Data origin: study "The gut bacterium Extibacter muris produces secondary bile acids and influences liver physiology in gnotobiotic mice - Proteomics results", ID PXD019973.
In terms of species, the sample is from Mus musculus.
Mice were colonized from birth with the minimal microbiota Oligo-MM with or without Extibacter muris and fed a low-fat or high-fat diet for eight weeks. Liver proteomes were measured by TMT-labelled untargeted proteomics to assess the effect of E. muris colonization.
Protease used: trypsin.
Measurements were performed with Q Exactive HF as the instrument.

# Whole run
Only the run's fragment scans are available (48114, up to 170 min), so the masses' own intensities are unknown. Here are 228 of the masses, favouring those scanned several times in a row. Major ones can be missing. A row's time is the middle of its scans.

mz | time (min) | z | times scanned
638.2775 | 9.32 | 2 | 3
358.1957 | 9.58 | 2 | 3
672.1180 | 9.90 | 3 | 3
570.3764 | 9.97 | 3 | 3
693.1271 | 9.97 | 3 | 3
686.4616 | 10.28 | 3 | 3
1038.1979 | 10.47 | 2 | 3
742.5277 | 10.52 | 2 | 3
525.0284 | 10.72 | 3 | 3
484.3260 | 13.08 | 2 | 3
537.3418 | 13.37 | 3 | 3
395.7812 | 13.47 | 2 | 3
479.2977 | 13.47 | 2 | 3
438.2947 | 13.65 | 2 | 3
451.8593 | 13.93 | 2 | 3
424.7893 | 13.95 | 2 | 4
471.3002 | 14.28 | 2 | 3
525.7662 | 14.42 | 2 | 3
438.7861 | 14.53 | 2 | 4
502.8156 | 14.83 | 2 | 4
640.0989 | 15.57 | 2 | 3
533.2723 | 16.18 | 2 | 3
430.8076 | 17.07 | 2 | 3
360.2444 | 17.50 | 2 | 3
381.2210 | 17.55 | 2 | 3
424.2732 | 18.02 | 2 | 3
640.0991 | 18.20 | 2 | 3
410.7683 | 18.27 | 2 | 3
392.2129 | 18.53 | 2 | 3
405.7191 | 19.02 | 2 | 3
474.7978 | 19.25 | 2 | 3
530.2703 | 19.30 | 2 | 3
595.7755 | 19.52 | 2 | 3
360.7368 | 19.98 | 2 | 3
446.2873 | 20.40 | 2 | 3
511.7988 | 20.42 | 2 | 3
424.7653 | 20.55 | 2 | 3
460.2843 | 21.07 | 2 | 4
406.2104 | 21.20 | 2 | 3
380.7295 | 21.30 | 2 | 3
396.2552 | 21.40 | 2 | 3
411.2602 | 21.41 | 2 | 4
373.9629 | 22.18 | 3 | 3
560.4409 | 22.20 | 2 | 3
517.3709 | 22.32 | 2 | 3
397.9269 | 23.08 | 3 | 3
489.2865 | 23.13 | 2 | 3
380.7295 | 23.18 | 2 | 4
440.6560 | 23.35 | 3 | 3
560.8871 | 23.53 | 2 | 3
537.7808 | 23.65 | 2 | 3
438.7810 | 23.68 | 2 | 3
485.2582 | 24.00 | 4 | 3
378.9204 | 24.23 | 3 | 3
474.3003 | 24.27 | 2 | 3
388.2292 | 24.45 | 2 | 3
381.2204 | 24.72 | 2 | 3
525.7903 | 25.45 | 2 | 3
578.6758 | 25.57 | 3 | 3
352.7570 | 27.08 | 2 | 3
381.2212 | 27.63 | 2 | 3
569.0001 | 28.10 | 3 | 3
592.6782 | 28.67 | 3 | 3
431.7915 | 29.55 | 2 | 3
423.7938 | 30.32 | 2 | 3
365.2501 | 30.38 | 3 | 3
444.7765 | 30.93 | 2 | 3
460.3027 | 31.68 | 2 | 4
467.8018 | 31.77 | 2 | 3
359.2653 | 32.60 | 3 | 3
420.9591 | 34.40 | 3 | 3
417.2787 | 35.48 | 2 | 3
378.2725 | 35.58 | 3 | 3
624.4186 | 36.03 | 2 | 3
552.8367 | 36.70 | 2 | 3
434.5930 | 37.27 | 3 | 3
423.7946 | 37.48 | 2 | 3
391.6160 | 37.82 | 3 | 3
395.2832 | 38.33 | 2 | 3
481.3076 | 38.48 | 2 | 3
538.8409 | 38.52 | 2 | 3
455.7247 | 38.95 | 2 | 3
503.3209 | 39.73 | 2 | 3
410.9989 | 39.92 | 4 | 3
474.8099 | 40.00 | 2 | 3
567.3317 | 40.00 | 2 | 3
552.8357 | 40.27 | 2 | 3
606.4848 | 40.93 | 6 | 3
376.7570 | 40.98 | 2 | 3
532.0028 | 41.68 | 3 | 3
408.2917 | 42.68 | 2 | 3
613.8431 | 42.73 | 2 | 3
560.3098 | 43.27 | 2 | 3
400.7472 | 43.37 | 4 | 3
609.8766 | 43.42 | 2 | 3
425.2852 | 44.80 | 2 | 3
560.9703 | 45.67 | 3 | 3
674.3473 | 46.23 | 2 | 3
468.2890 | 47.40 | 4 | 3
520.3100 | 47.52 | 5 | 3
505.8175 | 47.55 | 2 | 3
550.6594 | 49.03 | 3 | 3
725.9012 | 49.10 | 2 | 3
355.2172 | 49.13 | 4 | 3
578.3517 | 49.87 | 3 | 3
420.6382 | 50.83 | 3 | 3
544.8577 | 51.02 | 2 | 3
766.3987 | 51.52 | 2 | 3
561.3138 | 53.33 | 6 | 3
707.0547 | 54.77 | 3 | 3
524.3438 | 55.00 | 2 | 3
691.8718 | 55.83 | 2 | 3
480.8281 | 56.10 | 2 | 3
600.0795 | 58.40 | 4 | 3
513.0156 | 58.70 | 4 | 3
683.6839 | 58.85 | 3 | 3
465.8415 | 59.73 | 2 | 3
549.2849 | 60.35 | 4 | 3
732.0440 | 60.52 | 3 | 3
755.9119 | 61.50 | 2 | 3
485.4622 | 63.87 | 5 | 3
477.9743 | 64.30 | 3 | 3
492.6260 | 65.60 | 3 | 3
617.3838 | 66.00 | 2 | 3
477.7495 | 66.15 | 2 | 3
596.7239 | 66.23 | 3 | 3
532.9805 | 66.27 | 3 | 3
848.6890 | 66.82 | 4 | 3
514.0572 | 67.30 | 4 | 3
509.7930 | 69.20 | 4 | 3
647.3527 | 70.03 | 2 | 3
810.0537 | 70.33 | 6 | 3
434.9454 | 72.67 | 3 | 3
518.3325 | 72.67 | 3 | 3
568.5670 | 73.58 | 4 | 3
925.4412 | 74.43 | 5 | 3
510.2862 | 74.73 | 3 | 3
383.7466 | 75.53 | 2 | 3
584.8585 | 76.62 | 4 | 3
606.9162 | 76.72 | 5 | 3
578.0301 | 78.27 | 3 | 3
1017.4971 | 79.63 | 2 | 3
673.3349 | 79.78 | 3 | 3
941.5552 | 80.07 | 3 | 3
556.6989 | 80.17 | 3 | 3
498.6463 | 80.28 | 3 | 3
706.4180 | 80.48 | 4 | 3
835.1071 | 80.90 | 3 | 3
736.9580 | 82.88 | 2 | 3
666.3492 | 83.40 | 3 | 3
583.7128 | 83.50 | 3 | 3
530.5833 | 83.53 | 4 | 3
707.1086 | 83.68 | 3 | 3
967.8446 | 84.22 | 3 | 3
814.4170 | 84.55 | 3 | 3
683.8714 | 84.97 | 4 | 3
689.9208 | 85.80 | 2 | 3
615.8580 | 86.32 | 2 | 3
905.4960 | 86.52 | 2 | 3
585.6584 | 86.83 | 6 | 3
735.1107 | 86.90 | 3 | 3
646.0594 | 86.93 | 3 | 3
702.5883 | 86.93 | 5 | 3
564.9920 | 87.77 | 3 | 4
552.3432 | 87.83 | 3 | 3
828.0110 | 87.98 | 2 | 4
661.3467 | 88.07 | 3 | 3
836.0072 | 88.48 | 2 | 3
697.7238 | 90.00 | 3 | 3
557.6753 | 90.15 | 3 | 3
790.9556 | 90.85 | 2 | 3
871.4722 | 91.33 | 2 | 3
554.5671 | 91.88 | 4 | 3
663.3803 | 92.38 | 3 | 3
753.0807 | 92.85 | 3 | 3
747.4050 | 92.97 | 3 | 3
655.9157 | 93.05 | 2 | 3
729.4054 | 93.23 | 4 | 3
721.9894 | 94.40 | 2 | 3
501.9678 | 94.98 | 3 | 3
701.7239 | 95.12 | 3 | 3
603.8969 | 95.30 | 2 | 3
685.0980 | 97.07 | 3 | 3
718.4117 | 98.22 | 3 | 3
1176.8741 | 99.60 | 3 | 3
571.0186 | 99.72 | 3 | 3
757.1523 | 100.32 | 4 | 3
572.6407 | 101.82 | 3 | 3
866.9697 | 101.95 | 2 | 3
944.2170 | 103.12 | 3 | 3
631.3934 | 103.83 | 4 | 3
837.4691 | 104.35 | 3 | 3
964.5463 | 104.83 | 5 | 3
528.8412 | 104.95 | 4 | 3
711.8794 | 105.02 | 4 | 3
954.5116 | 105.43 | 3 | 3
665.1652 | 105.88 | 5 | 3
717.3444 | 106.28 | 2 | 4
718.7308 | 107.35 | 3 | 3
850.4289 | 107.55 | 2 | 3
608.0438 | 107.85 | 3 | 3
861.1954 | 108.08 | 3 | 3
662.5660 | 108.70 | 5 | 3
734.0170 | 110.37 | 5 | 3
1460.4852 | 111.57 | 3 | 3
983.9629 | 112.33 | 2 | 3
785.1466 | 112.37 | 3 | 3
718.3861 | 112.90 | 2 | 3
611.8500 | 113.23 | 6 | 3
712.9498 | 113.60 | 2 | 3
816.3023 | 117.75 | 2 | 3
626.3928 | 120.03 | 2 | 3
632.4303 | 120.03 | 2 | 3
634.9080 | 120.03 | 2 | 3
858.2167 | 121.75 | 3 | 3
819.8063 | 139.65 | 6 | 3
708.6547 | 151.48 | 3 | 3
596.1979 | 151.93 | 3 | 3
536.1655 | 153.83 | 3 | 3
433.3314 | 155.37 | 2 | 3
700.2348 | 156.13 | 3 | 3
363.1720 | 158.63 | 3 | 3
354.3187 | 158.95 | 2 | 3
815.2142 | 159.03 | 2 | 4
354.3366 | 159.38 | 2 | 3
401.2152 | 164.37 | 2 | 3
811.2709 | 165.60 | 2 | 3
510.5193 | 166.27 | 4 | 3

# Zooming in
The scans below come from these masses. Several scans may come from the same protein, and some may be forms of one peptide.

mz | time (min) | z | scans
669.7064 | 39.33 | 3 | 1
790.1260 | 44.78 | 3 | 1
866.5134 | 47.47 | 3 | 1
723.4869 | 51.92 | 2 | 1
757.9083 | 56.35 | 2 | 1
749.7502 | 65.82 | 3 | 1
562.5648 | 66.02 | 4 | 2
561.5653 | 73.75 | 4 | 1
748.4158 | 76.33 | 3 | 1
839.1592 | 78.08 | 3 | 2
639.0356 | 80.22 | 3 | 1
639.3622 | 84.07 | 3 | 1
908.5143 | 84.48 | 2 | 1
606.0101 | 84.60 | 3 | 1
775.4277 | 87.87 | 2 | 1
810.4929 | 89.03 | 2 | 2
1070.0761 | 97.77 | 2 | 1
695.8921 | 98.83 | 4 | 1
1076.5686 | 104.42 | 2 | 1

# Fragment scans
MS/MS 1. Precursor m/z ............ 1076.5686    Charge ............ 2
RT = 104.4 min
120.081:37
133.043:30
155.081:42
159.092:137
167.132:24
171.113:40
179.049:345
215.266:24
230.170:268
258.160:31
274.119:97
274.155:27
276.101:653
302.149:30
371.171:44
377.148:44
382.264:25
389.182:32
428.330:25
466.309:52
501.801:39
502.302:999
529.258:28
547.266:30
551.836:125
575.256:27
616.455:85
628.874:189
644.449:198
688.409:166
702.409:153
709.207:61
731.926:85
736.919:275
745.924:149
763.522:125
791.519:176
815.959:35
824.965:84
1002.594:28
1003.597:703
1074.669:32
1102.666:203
Peak identities: 179.049 -> y1, 276.101 -> y2, 377.148 -> y3, 644.449 -> b2, 791.519 -> b3, 1003.597 -> b5, 1102.666 -> b6, 628.874 -> b8++, 702.409 -> b9++, 745.924 -> b10++, 736.919 -> b10-H2O++, 616.455 -> a2, 763.522 -> a3, 1074.669 -> a6, 155.081 -> internal PG, 274.119 -> internal SW, 302.149 -> internal PGF, 389.182 -> internal PGFS, 120.081 -> immonium F, 133.043 -> immonium C(cam), 159.092 -> immonium W, 230.170 -> cleaved tag
Matches:
- [TMT6plex]-GK[TMT6plex]FPDVPGFSWVTPC[Carbamidomethyl] - 99%
From: Arginase-1 (Arg1, Q61176)

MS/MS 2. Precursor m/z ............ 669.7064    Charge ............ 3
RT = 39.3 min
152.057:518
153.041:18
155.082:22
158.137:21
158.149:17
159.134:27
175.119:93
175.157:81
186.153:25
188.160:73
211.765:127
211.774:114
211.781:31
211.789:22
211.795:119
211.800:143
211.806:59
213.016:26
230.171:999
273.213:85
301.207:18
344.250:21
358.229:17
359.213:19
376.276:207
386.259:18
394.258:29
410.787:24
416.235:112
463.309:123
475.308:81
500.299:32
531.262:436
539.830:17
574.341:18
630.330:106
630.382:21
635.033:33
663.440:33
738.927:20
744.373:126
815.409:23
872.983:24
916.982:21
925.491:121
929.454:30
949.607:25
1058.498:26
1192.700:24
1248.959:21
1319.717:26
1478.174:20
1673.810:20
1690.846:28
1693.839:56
Peak identities: 376.276 -> y1, 410.787 -> y3++, 949.607 -> y4, 475.308 -> y4++, 539.830 -> y5++, 1192.700 -> y6, 738.927 -> y9++, 301.207 -> b1, 416.235 -> b2, 531.262 -> b3, 630.330 -> b4, 744.373 -> b5, 815.409 -> b6, 929.454 -> b7, 1058.498 -> b8, 273.213 -> a1, 574.341 -> internal ESK[TMT6plex], 230.171 -> cleaved tag
Matches:
- [TMT6plex]-ADDVNANEESK[TMT6plex]K[TMT6plex] - 98%
From: Lymphatic vessel endothelial hyaluronic acid receptor 1 (Lyve1, Q8BHC0)

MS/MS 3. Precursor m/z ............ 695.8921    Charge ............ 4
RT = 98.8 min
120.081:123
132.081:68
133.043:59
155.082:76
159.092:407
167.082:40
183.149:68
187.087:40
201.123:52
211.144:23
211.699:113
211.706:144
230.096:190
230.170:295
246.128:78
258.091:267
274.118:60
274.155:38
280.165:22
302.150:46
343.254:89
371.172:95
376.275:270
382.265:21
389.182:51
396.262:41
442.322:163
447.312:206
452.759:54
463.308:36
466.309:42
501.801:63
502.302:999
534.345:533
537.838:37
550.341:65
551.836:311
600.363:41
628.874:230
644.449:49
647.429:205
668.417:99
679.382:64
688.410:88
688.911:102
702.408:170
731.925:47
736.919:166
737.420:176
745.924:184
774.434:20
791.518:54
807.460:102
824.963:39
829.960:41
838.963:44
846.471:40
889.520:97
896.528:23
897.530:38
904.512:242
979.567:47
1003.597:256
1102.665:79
Compared with scan 1, this peptide measures about 628.42 Da heavier. Shared peaks include that scan's b2, b3, b5, b6, b8++, b9++ and b10++. Moved by the same mass: scan 1's y1 to 807.460 (y5 here), y2 to 904.512 (y6 here).
Peak identities: 376.275 -> y1, 447.312 -> y2, 534.345 -> y3, 647.429 -> y4, 807.460 -> y5, 904.512 -> y6, 452.759 -> y6++, 644.449 -> b2, 791.518 -> b3, 396.262 -> b3++, 1003.597 -> b5, 502.302 -> b5++, 1102.665 -> b6, 551.836 -> b6++, 600.363 -> b7++, 628.874 -> b8++, 702.408 -> b9++, 745.924 -> b10++, 838.963 -> b11++, 736.919 -> b10-H2O++, 829.960 -> b11-H2O++, 155.082 -> internal PG, 201.123 -> internal VT, 230.096 -> internal PC[Carbamidomethyl]-CO, 258.091 -> internal PC[Carbamidomethyl], 274.118 -> internal SW, 302.150 -> internal PGF, 371.172 -> internal PC[Carbamidomethyl]I, 389.182 -> internal PGFS, 120.081 -> immonium F, 133.043 -> immonium C(cam), 159.092 -> immonium W, 230.170 -> cleaved tag, 737.420 -> b10-H2O++ iso1
Matches:
- [TMT6plex]-GK[TMT6plex]FPDVPGFSWVTPC[Carbamidomethyl]ISAK[TMT6plex] - 99%
From: Arginase-1 (Arg1, Q61176)

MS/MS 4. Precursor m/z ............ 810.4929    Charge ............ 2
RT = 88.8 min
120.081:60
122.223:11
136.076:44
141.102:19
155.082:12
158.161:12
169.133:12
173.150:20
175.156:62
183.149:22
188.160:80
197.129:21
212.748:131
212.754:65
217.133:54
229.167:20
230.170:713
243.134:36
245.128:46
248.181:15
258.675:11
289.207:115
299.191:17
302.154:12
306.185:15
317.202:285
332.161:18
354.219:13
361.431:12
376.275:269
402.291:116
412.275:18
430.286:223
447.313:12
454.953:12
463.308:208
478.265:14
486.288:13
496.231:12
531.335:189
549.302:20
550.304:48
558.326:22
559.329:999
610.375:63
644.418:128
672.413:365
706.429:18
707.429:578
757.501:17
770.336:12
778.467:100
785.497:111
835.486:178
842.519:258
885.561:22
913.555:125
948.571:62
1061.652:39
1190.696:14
Peak identities: 376.275 -> y1, 463.308 -> y2, 610.375 -> y3, 707.429 -> y4, 778.467 -> y5, 835.486 -> y6, 948.571 -> y7, 1061.652 -> y8, 531.335 -> y8++, 1190.696 -> y9, 317.202 -> b1, 430.286 -> b2, 559.329 -> b3, 672.413 -> b4, 785.497 -> b5, 842.519 -> b6, 913.555 -> b7, 412.275 -> b2-H2O, 289.207 -> a1, 402.291 -> a2, 644.418 -> a4, 757.501 -> a5, 885.561 -> a7, 217.133 -> internal PF-CO, 243.134 -> internal LE, 245.128 -> internal PF, 332.161 -> internal PFS, 120.081 -> immonium F, 230.170 -> cleaved tag
Matches:
- [TMT6plex]-SLEIIGAPFSK[TMT6plex] - 99%
From: Arginase-1 (Arg1, Q61176)

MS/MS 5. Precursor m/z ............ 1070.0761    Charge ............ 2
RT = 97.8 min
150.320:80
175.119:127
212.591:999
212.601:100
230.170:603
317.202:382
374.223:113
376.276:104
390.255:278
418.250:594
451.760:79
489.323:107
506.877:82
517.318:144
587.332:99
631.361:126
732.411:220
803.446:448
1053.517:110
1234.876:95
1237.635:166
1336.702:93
Peak identities: 175.119 -> y1, 1053.517 -> y9, 1237.635 -> y11, 1336.702 -> y12, 317.202 -> b1, 418.250 -> b2, 517.318 -> b3, 631.361 -> b4, 732.411 -> b5, 803.446 -> b6, 390.255 -> a2, 489.323 -> a3, 230.170 -> cleaved tag
Matches:
- [TMT6plex]-STVNTAVALTLAC[Carbamidomethyl]FGTQR - 99%
From: Arginase-1 (Arg1, Q61176)

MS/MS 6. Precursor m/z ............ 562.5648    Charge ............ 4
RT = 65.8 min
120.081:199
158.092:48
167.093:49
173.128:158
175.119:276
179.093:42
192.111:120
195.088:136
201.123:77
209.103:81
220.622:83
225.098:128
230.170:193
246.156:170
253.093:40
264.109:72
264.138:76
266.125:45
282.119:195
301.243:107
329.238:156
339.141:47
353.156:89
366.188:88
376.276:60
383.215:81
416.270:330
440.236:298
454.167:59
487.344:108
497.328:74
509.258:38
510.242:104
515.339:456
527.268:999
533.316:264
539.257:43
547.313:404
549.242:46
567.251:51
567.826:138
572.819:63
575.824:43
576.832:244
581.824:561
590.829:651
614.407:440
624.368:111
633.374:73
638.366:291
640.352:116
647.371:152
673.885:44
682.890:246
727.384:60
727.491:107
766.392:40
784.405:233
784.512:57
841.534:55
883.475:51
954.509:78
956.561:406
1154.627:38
Peak identities: 175.119 -> y1, 246.156 -> y2, 383.215 -> y3, 192.111 -> y3++, 440.236 -> y4, 220.622 -> y4++, 527.268 -> y5, 264.138 -> y5++, 640.352 -> y6, 727.384 -> y7, 784.405 -> y8, 883.475 -> y9, 954.509 -> y10, 1154.627 -> y12, 329.238 -> b1, 416.270 -> b2, 515.339 -> b3, 614.407 -> b4, 727.491 -> b5, 784.512 -> b6, 841.534 -> b7, 956.561 -> b8, 547.313 -> b9++, 590.829 -> b10++, 647.371 -> b11++, 682.890 -> b12++, 158.092 -> y1-NH3, 366.188 -> y3-NH3, 509.258 -> y5-H2O, 510.242 -> y5-NH3, 766.392 -> y8-H2O, 497.328 -> b3-H2O, 581.824 -> b10-H2O++, 638.366 -> b11-H2O++, 673.885 -> b12-H2O++, 301.243 -> a1, 487.344 -> a3, 167.093 -> internal GH-CO, 173.128 -> internal SL-CO, 195.088 -> internal GH, 201.123 -> internal SL, 209.103 -> internal HA, 225.098 -> internal HS, 253.093 -> internal DH, 264.109 -> internal SGH-H2O, 266.125 -> internal GHA, 282.119 -> internal SGH, 353.156 -> internal SGHA, 230.170 -> cleaved tag
Matches:
- [TMT6plex]-VSVVLGGDHSLAVGSISGHAR - 99%
From: Arginase-1 (Arg1, Q61176)

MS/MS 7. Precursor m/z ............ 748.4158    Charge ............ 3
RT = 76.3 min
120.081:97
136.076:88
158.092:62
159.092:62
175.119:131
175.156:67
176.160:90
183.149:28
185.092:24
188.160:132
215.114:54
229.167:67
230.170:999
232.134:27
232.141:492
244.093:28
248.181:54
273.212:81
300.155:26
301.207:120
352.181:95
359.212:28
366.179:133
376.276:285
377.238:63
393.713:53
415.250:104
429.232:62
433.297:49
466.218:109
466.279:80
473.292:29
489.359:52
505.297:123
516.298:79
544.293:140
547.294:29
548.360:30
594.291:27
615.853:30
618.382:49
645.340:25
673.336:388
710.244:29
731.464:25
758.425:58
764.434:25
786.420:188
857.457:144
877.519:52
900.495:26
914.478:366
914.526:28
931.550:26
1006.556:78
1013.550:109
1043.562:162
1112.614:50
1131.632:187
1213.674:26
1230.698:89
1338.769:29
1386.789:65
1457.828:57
Peak identities: 175.119 -> y1, 232.141 -> y2, 931.550 -> y6, 466.279 -> y6++, 1131.632 -> y8, 1230.698 -> y9, 615.853 -> y9++, 1386.789 -> y11, 1457.828 -> y12, 301.207 -> b1, 415.250 -> b2, 544.293 -> b3, 673.336 -> b4, 786.420 -> b5, 857.457 -> b6, 914.478 -> b7, 1013.550 -> b8, 1112.614 -> b9, 1006.556 -> b15++, 158.092 -> y1-NH3, 215.114 -> y2-NH3, 914.526 -> y6-NH3, 1043.562 -> y7-NH3, 1213.674 -> y9-NH3, 273.212 -> a1, 516.298 -> a3, 645.340 -> a4, 758.425 -> a5, 244.093 -> internal NE, 300.155 -> internal VAE, 473.292 -> internal K[TMT6plex]N[Deamidated], 230.170 -> cleaved tag
Matches:
- [TMT6plex]-ANEELAGVVAEVQK[TMT6plex]N[Deamidated]GR - 99%
From: Arginase-1 (Arg1, Q61176)

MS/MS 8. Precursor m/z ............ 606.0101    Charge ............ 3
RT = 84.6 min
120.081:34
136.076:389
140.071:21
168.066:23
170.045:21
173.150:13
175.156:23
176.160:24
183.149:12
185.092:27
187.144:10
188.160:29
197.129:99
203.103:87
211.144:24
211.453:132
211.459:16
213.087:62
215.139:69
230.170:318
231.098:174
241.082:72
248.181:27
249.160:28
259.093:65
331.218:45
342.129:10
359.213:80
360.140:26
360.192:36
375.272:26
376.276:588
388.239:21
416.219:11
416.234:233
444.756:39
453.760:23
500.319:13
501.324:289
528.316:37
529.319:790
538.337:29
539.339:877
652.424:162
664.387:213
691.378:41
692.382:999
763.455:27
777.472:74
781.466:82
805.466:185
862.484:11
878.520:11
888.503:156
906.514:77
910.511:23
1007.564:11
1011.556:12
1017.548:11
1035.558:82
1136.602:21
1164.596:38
Peak identities: 376.276 -> y1, 539.339 -> y2, 652.424 -> y3, 781.466 -> y4, 910.511 -> y5, 1011.556 -> y6, 359.213 -> b1, 416.234 -> b2, 529.319 -> b3, 692.382 -> b4, 805.466 -> b5, 906.514 -> b6, 1035.558 -> b7, 1164.596 -> b8, 763.455 -> y4-H2O, 888.503 -> b6-H2O, 1017.548 -> b7-H2O, 331.218 -> a1, 388.239 -> a2, 501.324 -> a3, 664.387 -> a4, 777.472 -> a5, 878.520 -> a6, 1007.564 -> a7, 1136.602 -> a8, 187.144 -> internal IT-CO, 197.129 -> internal IT-H2O, 203.103 -> internal TE-CO, 213.087 -> internal TE-H2O, 215.139 -> internal IT, 231.098 -> internal TE, 241.082 -> internal EE-H2O, 259.093 -> internal EE, 342.129 -> internal TEE-H2O, 360.140 -> internal TEE, 136.076 -> immonium Y, 230.170 -> cleaved tag
Matches:
- [TMT6plex]-EGLYITEEIYK[TMT6plex] - 99%
From: Arginase-1 (Arg1, Q61176)

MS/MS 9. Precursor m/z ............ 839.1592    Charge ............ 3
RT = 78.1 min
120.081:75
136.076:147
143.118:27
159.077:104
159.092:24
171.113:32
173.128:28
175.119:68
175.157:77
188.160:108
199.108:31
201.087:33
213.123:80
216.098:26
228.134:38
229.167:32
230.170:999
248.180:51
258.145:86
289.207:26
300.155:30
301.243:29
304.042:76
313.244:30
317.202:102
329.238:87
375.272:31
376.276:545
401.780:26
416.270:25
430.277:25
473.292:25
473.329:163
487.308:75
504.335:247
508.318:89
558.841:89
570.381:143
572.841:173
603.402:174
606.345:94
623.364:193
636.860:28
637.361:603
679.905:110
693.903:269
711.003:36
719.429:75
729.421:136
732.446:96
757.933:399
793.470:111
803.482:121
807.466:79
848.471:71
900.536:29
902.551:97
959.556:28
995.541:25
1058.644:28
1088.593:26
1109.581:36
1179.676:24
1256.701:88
Peak identities: 376.276 -> y1, 504.335 -> y2, 603.402 -> y3, 732.446 -> y4, 803.482 -> y5, 902.551 -> y6, 1058.644 -> y8, 317.202 -> b1, 416.270 -> b2, 473.292 -> b3, 508.318 -> b6++, 572.841 -> b7++, 637.361 -> b8++, 693.903 -> b9++, 729.421 -> b10++, 757.933 -> b11++, 807.466 -> b12++, 487.308 -> y2-NH3, 289.207 -> a1, 143.118 -> internal VA-CO, 171.113 -> internal VA, 201.087 -> internal AE, 228.134 -> internal VQ, 300.155 -> internal VAE, 230.170 -> cleaved tag
Matches:
- [TMT6plex]-SVGK[TMT6plex]ANEELAGVVAEVQK[TMT6plex] - 99%
From: Arginase-1 (Arg1, Q61176)

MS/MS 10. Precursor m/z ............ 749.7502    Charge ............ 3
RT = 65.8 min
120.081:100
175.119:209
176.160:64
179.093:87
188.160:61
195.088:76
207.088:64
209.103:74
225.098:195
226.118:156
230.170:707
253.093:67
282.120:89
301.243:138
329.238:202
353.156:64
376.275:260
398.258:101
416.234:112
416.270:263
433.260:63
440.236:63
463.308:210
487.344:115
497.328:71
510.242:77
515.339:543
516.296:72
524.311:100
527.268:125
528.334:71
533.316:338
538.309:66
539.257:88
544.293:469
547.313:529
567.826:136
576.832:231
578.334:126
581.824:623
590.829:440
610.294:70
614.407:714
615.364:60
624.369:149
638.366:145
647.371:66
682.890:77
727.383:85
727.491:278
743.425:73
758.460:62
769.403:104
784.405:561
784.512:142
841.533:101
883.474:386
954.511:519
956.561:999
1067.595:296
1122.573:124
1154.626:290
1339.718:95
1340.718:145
Same neutral mass as scan 6, in a different charge state and at about the same time. Recurring here: scan 6's y1, y4, y5, y7, y8, y9, y10 and y12.
Peak identities: 175.119 -> y1, 440.236 -> y4, 527.268 -> y5, 727.383 -> y7, 784.405 -> y8, 883.474 -> y9, 954.511 -> y10, 1067.595 -> y11, 1154.626 -> y12, 329.238 -> b1, 416.270 -> b2, 515.339 -> b3, 614.407 -> b4, 727.491 -> b5, 784.512 -> b6, 841.533 -> b7, 956.561 -> b8, 547.313 -> b9++, 590.829 -> b10++, 647.371 -> b11++, 682.890 -> b12++, 510.242 -> y5-NH3, 398.258 -> b2-H2O, 497.328 -> b3-H2O, 538.309 -> b9-H2O++, 581.824 -> b10-H2O++, 638.366 -> b11-H2O++, 301.243 -> a1, 487.344 -> a3, 195.088 -> internal GH, 207.088 -> internal HS-H2O, 209.103 -> internal HA, 225.098 -> internal HS, 253.093 -> internal DH, 282.120 -> internal SGH, 353.156 -> internal SGHA, 230.170 -> cleaved tag
Matches:
- [TMT6plex]-VSVVLGGDHSLAVGSISGHAR - 99%
From: Arginase-1 (Arg1, Q61176)

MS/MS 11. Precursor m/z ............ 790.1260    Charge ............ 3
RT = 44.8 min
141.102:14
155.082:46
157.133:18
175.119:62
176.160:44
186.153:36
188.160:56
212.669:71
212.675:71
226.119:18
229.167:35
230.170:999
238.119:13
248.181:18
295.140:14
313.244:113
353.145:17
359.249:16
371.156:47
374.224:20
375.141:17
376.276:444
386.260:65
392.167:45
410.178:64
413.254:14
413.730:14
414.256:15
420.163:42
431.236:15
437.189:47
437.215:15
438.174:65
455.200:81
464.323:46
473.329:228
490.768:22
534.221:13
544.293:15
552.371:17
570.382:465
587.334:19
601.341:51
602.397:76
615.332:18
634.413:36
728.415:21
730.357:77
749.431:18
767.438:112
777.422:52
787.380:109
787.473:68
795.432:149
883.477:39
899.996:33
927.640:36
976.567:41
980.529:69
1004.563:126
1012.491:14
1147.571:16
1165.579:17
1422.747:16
Peak identities: 376.276 -> y1, 473.329 -> y2, 570.382 -> y3, 927.640 -> y4, 464.323 -> y4++, 602.397 -> y6++, 787.473 -> y10++, 438.174 -> b4, 795.432 -> b5, 1165.579 -> b9, 899.996 -> b12++, 359.249 -> y1-NH3, 552.371 -> y3-H2O, 420.163 -> b4-H2O, 777.422 -> b5-H2O, 1147.571 -> b9-H2O, 410.178 -> a4, 767.438 -> a5, 371.156 -> internal PGTD, 534.221 -> internal PGTDY, 634.413 -> internal YLK[TMT6plex], 230.170 -> cleaved tag
Matches:
- EGNHK[TMT6plex]PGTDYLK[TMT6plex]PPK[TMT6plex] - 99%
From: Arginase-1 (Arg1, Q61176)

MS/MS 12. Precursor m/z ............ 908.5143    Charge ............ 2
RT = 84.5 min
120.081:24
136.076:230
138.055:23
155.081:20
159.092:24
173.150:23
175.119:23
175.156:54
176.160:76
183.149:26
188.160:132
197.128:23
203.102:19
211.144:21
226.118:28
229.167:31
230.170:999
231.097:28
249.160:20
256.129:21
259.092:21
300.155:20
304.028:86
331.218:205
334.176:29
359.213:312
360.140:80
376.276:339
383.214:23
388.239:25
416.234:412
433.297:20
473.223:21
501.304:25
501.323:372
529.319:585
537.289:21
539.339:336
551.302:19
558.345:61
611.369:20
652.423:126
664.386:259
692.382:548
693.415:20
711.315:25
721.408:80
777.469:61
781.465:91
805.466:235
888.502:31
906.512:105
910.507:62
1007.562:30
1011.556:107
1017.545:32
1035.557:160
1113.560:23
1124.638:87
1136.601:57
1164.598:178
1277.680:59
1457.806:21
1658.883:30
Same neutral mass as scan 8, at another charge and at about the same time. Shared peaks include scan 8's b7, b8, y1, y2, y3, y4, y5 and y6.
Peak identities: 376.276 -> y1, 539.339 -> y2, 652.423 -> y3, 781.465 -> y4, 910.507 -> y5, 1011.556 -> y6, 1124.638 -> y7, 1457.806 -> y10, 359.213 -> b1, 416.234 -> b2, 529.319 -> b3, 692.382 -> b4, 805.466 -> b5, 906.512 -> b6, 1035.557 -> b7, 1164.598 -> b8, 1277.680 -> b9, 888.502 -> b6-H2O, 1017.545 -> b7-H2O, 331.218 -> a1, 388.239 -> a2, 501.323 -> a3, 664.386 -> a4, 777.469 -> a5, 1007.562 -> a7, 1136.601 -> a8, 203.102 -> internal TE-CO, 231.097 -> internal TE, 259.092 -> internal EE, 334.176 -> internal GLY, 360.140 -> internal TEE, 473.223 -> internal ITEE, 136.076 -> immonium Y, 230.170 -> cleaved tag
Matches:
- [TMT6plex]-EGLYITEEIYK[TMT6plex] - 99%
From: Arginase-1 (Arg1, Q61176)

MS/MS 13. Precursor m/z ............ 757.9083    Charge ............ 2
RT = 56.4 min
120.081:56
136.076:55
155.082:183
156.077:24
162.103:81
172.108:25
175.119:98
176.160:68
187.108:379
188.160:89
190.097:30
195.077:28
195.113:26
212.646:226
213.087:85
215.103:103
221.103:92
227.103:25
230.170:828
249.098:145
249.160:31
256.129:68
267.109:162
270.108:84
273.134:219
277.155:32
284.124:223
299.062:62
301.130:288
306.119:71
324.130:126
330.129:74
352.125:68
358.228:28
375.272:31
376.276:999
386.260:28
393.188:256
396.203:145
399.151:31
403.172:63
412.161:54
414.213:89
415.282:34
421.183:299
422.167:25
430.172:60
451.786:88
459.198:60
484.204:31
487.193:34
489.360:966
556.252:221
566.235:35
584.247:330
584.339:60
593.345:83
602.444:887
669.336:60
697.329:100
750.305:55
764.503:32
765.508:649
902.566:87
Peak identities: 376.276 -> y1, 489.360 -> y2, 602.444 -> y3, 765.508 -> y4, 902.566 -> y5, 451.786 -> y5++, 593.345 -> y8++, 215.103 -> b2, 330.129 -> b3, 484.204 -> b5, 750.305 -> b7, 584.339 -> y8-H2O++, 187.108 -> a2, 155.082 -> internal PG, 213.087 -> internal DP, 249.098 -> internal EH-H2O, 249.160 -> internal YI-CO, 267.109 -> internal EH, 270.108 -> internal DPG, 273.134 -> internal HY-CO, 277.155 -> internal YI, 284.124 -> internal PGE, 301.130 -> internal HY, 306.119 -> internal GEH-H2O, 324.130 -> internal GEH, 399.151 -> internal DPGE, 412.161 -> internal EHY-H2O, 414.213 -> internal HYI, 421.183 -> internal PGEH, 430.172 -> internal EHY, 487.193 -> internal GEHY, 584.247 -> internal PGEHY, 697.329 -> internal PGEHYI, 136.076 -> immonium Y, 230.170 -> cleaved tag
Matches:
- DVDPGEHYIIK[TMT6plex] - 99%
From: Arginase-1 (Arg1, Q61176)

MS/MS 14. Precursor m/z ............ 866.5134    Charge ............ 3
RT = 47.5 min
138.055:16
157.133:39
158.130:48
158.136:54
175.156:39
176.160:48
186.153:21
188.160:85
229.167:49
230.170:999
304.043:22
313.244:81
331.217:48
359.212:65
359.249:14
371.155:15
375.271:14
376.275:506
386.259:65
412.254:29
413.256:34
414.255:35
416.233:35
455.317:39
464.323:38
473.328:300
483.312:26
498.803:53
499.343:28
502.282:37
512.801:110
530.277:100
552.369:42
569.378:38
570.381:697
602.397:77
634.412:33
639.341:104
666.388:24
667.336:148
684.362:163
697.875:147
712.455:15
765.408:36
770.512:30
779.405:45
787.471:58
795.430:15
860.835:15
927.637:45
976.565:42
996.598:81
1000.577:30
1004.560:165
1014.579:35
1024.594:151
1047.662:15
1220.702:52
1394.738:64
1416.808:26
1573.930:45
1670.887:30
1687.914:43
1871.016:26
Against scan 11, this peptide measures about 229.16 Da heavier. Recurring here: that scan's y1, y2, y3, y4, y4++, y6++ and y10++. Shifted by that mass, divided by the ion's charge: that scan's b4 to 667.336, b5 to 1024.594, b9 to 1394.738, b12++ to 1014.579.
Peak identities: 376.275 -> y1, 473.328 -> y2, 570.381 -> y3, 927.637 -> y4, 464.323 -> y4++, 602.397 -> y6++, 1573.930 -> y10, 787.471 -> y10++, 359.212 -> b1, 416.233 -> b2, 530.277 -> b3, 667.336 -> b4, 1024.594 -> b5, 512.801 -> b5++, 1394.738 -> b9, 697.875 -> b9++, 779.405 -> b10++, 1670.887 -> b11, 1014.579 -> b12++, 359.249 -> y1-NH3, 455.317 -> y2-H2O, 552.369 -> y3-H2O, 331.217 -> a1, 502.282 -> a3, 639.341 -> a4, 996.598 -> a5, 860.835 -> prec-NH3+++, 371.155 -> internal PGTD, 634.412 -> internal YLK[TMT6plex], 666.388 -> internal GNHK[TMT6plex], 230.170 -> cleaved tag
Matches:
- [TMT6plex]-EGNHK[TMT6plex]PGTDYLK[TMT6plex]PPK[TMT6plex] - 99%
From: Arginase-1 (Arg1, Q61176)

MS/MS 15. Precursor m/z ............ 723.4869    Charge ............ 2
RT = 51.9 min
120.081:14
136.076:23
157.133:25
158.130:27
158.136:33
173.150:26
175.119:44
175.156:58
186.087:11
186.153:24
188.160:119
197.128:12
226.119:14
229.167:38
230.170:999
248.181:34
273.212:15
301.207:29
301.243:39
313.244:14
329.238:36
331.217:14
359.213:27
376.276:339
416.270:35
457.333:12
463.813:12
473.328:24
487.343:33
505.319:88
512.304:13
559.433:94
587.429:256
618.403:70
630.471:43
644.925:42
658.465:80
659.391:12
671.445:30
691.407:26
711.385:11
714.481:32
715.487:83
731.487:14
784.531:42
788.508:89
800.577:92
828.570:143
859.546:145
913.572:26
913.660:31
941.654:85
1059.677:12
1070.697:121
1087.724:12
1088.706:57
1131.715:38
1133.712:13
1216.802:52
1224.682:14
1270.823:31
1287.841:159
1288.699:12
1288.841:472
Peak identities: 376.276 -> y1, 505.319 -> y2, 618.403 -> y3, 731.487 -> y4, 788.508 -> y5, 859.546 -> y6, 587.429 -> b1, 658.465 -> b2, 715.487 -> b3, 828.570 -> b4, 941.654 -> b5, 1070.697 -> b6, 559.433 -> a1, 630.471 -> a2, 800.577 -> a4, 913.660 -> a5, 714.481 -> prec-H2O++, 230.170 -> cleaved tag
Matches:
- [TMT6plex]-K[TMT6plex]AGLLEK[TMT6plex] - 99%
From: Arginase-1 (Arg1, Q61176)

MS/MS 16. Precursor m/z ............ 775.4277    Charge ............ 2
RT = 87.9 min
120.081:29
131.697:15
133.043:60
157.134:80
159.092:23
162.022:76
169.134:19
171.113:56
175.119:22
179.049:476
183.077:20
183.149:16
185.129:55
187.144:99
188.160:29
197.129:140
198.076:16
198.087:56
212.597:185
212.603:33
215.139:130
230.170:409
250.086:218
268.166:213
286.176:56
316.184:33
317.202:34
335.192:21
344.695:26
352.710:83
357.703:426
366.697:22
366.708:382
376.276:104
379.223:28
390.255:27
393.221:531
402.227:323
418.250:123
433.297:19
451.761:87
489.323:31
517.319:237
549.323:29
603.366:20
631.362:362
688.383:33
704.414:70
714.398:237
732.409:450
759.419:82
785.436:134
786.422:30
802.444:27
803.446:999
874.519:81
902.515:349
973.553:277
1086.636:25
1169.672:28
Relative to scan 5, this peptide measures about 589.30 Da lighter. Recurring here: scan 5's b1, b2, b3, b4, b5 and b6.
Peak identities: 179.049 -> y1, 250.086 -> y2, 317.202 -> b1, 418.250 -> b2, 517.319 -> b3, 631.362 -> b4, 732.409 -> b5, 803.446 -> b6, 902.515 -> b7, 973.553 -> b8, 1086.636 -> b9, 714.398 -> b5-H2O, 785.436 -> b6-H2O, 786.422 -> b6-NH3, 1169.672 -> b10-H2O, 390.255 -> a2, 489.323 -> a3, 603.366 -> a4, 704.414 -> a5, 874.519 -> a7, 157.134 -> internal AL-CO, 171.113 -> internal AV, 185.129 -> internal AL, 187.144 -> internal LT-CO, 197.129 -> internal LT-H2O, 215.139 -> internal LT, 268.166 -> internal ALT-H2O, 286.176 -> internal ALT, 133.043 -> immonium C(cam), 230.170 -> cleaved tag
Matches:
- [TMT6plex]-STVNTAVALTLAC[Carbamidomethyl] - 99%
From: Arginase-1 (Arg1, Q61176)

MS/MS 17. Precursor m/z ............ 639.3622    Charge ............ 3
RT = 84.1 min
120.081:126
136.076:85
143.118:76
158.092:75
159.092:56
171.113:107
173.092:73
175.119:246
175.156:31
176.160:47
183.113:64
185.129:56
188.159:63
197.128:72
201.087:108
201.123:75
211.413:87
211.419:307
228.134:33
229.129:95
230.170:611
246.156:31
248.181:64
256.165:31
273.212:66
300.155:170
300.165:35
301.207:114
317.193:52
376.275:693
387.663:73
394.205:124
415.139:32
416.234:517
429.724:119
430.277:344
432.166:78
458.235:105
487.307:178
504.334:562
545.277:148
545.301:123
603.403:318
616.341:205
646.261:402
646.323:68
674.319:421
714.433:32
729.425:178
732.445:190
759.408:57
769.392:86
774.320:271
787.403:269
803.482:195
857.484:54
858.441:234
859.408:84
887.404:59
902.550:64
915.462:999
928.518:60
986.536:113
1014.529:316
Compared with scan 9, the neutral mass is about 599.39 Da lighter. Shared peaks include that scan's y1, y2, y3, y4, y5 and y6.
Peak identities: 376.275 -> y1, 504.334 -> y2, 603.403 -> y3, 732.445 -> y4, 803.482 -> y5, 902.550 -> y6, 301.207 -> b1, 416.234 -> b2, 545.277 -> b3, 674.319 -> b4, 787.403 -> b5, 858.441 -> b6, 915.462 -> b7, 1014.529 -> b8, 487.307 -> y2-NH3, 714.433 -> y4-H2O, 769.392 -> b5-H2O, 273.212 -> a1, 646.323 -> a4, 759.408 -> a5, 986.536 -> a8, 143.118 -> internal VA-CO, 171.113 -> internal VA, 173.092 -> internal AE-CO, 185.129 -> internal LA, 201.087 -> internal AE, 228.134 -> internal VQ, 256.165 -> internal GVV, 300.155 -> internal VAE, 230.170 -> cleaved tag
Matches:
- [TMT6plex]-AN[Deamidated]EELAGVVAEVQK[TMT6plex] - 99%
From: Arginase-1 (Arg1, Q61176)

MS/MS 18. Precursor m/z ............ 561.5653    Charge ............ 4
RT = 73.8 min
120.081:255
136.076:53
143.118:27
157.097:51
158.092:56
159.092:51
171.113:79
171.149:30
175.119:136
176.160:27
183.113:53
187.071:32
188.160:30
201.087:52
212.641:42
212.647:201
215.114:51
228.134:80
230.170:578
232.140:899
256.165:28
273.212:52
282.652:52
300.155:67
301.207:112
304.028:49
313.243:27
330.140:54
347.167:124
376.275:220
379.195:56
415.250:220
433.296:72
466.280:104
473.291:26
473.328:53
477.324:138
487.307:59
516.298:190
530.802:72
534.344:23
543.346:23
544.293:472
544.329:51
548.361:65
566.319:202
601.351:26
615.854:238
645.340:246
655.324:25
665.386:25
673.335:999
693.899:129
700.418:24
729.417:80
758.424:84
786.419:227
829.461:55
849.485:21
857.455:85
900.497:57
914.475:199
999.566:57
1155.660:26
Same neutral mass as scan 7, in a different charge state, but 3 min earlier. Recurring here: scan 7's b4, b5, b6, b7, y1, y2, y6++ and y9++.
Peak identities: 175.119 -> y1, 232.140 -> y2, 347.167 -> y3, 466.280 -> y6++, 530.802 -> y7++, 566.319 -> y8++, 615.854 -> y9++, 665.386 -> y10++, 693.899 -> y11++, 729.417 -> y12++, 301.207 -> b1, 415.250 -> b2, 544.293 -> b3, 673.335 -> b4, 786.419 -> b5, 857.455 -> b6, 914.475 -> b7, 158.092 -> y1-NH3, 215.114 -> y2-NH3, 330.140 -> y3-NH3, 655.324 -> b4-H2O, 273.212 -> a1, 516.298 -> a3, 645.340 -> a4, 758.424 -> a5, 829.461 -> a6, 143.118 -> internal VA-CO, 157.097 -> internal GV, 171.113 -> internal VA, 201.087 -> internal AE, 228.134 -> internal VQ, 256.165 -> internal GVV, 300.155 -> internal VAE, 473.291 -> internal K[TMT6plex]N[Deamidated], 601.351 -> internal QK[TMT6plex]N[Deamidated], 700.418 -> internal VQK[TMT6plex]N[Deamidated], 230.170 -> cleaved tag
Matches:
- [TMT6plex]-ANEELAGVVAEVQK[TMT6plex]N[Deamidated]GR - 99%
From: Arginase-1 (Arg1, Q61176)

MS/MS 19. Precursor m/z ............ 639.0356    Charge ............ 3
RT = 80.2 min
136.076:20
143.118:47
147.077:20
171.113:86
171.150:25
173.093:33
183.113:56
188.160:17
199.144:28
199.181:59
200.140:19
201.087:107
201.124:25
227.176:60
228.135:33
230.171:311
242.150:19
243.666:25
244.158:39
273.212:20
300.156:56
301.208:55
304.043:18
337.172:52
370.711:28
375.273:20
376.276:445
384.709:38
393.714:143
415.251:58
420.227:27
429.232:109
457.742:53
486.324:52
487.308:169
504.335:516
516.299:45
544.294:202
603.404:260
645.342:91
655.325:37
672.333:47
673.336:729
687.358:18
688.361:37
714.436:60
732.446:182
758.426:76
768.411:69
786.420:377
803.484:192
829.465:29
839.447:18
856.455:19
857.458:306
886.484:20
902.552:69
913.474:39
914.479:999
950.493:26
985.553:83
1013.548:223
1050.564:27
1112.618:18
Compared with scan 17, this peptide measures about 0.98 Da lighter. Recurring here: scan 17's b1, y1, y2, y3, y4, y5 and y6. Moved by the same mass: that scan's b2 to 415.251, b3 to 544.294, b4 to 673.336, b5 to 786.420, b6 to 857.458.
Peak identities: 376.276 -> y1, 504.335 -> y2, 603.404 -> y3, 732.446 -> y4, 803.484 -> y5, 902.552 -> y6, 301.208 -> b1, 415.251 -> b2, 544.294 -> b3, 673.336 -> b4, 786.420 -> b5, 857.458 -> b6, 914.479 -> b7, 1013.548 -> b8, 1112.618 -> b9, 486.324 -> y2-H2O, 487.308 -> y2-NH3, 244.158 -> y2-NH3++, 714.436 -> y4-H2O, 655.325 -> b4-H2O, 768.411 -> b5-H2O, 839.447 -> b6-H2O, 273.212 -> a1, 516.299 -> a3, 645.342 -> a4, 758.426 -> a5, 829.465 -> a6, 886.484 -> a7, 985.553 -> a8, 143.118 -> internal VA-CO, 171.113 -> internal VA, 171.150 -> internal VV-CO, 173.093 -> internal AE-CO, 199.144 -> internal VV, 200.140 -> internal VQ-CO, 201.087 -> internal AE, 228.135 -> internal VQ, 242.150 -> internal LAG, 300.156 -> internal VAE, 230.171 -> cleaved tag
Matches:
- [TMT6plex]-ANEELAGVVAEVQK[TMT6plex] - 99%
From: Arginase-1 (Arg1, Q61176)

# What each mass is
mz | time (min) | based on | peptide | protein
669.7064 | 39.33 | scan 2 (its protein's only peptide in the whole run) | [TMT6plex]-ADDVNANEESK[TMT6plex]K[TMT6plex] | Lyve1 (rests on one peptide)
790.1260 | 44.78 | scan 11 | EGNHK[TMT6plex]PGTDYLK[TMT6plex]PPK[TMT6plex] | Arg1
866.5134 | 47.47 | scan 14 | [TMT6plex]-EGNHK[TMT6plex]PGTDYLK[TMT6plex]PPK[TMT6plex] | Arg1
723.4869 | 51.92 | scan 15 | [TMT6plex]-K[TMT6plex]AGLLEK[TMT6plex] | Arg1
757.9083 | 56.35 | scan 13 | DVDPGEHYIIK[TMT6plex] | Arg1
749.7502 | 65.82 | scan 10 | [TMT6plex]-VSVVLGGDHSLAVGSISGHAR | Arg1
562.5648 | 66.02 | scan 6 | [TMT6plex]-VSVVLGGDHSLAVGSISGHAR | Arg1
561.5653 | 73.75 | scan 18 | [TMT6plex]-ANEELAGVVAEVQK[TMT6plex]N[Deamidated]GR | Arg1
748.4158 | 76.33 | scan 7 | [TMT6plex]-ANEELAGVVAEVQK[TMT6plex]N[Deamidated]GR | Arg1
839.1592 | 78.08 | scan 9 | [TMT6plex]-SVGK[TMT6plex]ANEELAGVVAEVQK[TMT6plex] | Arg1
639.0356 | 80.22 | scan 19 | [TMT6plex]-ANEELAGVVAEVQK[TMT6plex] | Arg1
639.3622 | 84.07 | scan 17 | [TMT6plex]-AN[Deamidated]EELAGVVAEVQK[TMT6plex] | Arg1
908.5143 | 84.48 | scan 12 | [TMT6plex]-EGLYITEEIYK[TMT6plex] | Arg1
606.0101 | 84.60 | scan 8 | [TMT6plex]-EGLYITEEIYK[TMT6plex] | Arg1
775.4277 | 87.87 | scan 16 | [TMT6plex]-STVNTAVALTLAC[Carbamidomethyl] | Arg1
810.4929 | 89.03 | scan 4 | [TMT6plex]-SLEIIGAPFSK[TMT6plex] | Arg1
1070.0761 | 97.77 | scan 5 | [TMT6plex]-STVNTAVALTLAC[Carbamidomethyl]FGTQR | Arg1
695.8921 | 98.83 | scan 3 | [TMT6plex]-GK[TMT6plex]FPDVPGFSWVTPC[Carbamidomethyl]ISAK[TMT6plex] | Arg1
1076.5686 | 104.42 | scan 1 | [TMT6plex]-GK[TMT6plex]FPDVPGFSWVTPC[Carbamidomethyl] | Arg1

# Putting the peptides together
- Scans 1, 3, 4, 5, 6, 7, 8, 9, 10, 11, 12, 13, 14, 15, 16, 17, 18 and 19: 13 peptides of Arginase-1 (Arg1, Q61176). These scans cover residues 7-17, 33-39, 72-113, 154-172, 181-191, 256-266 and 291-323 of its 323 residues.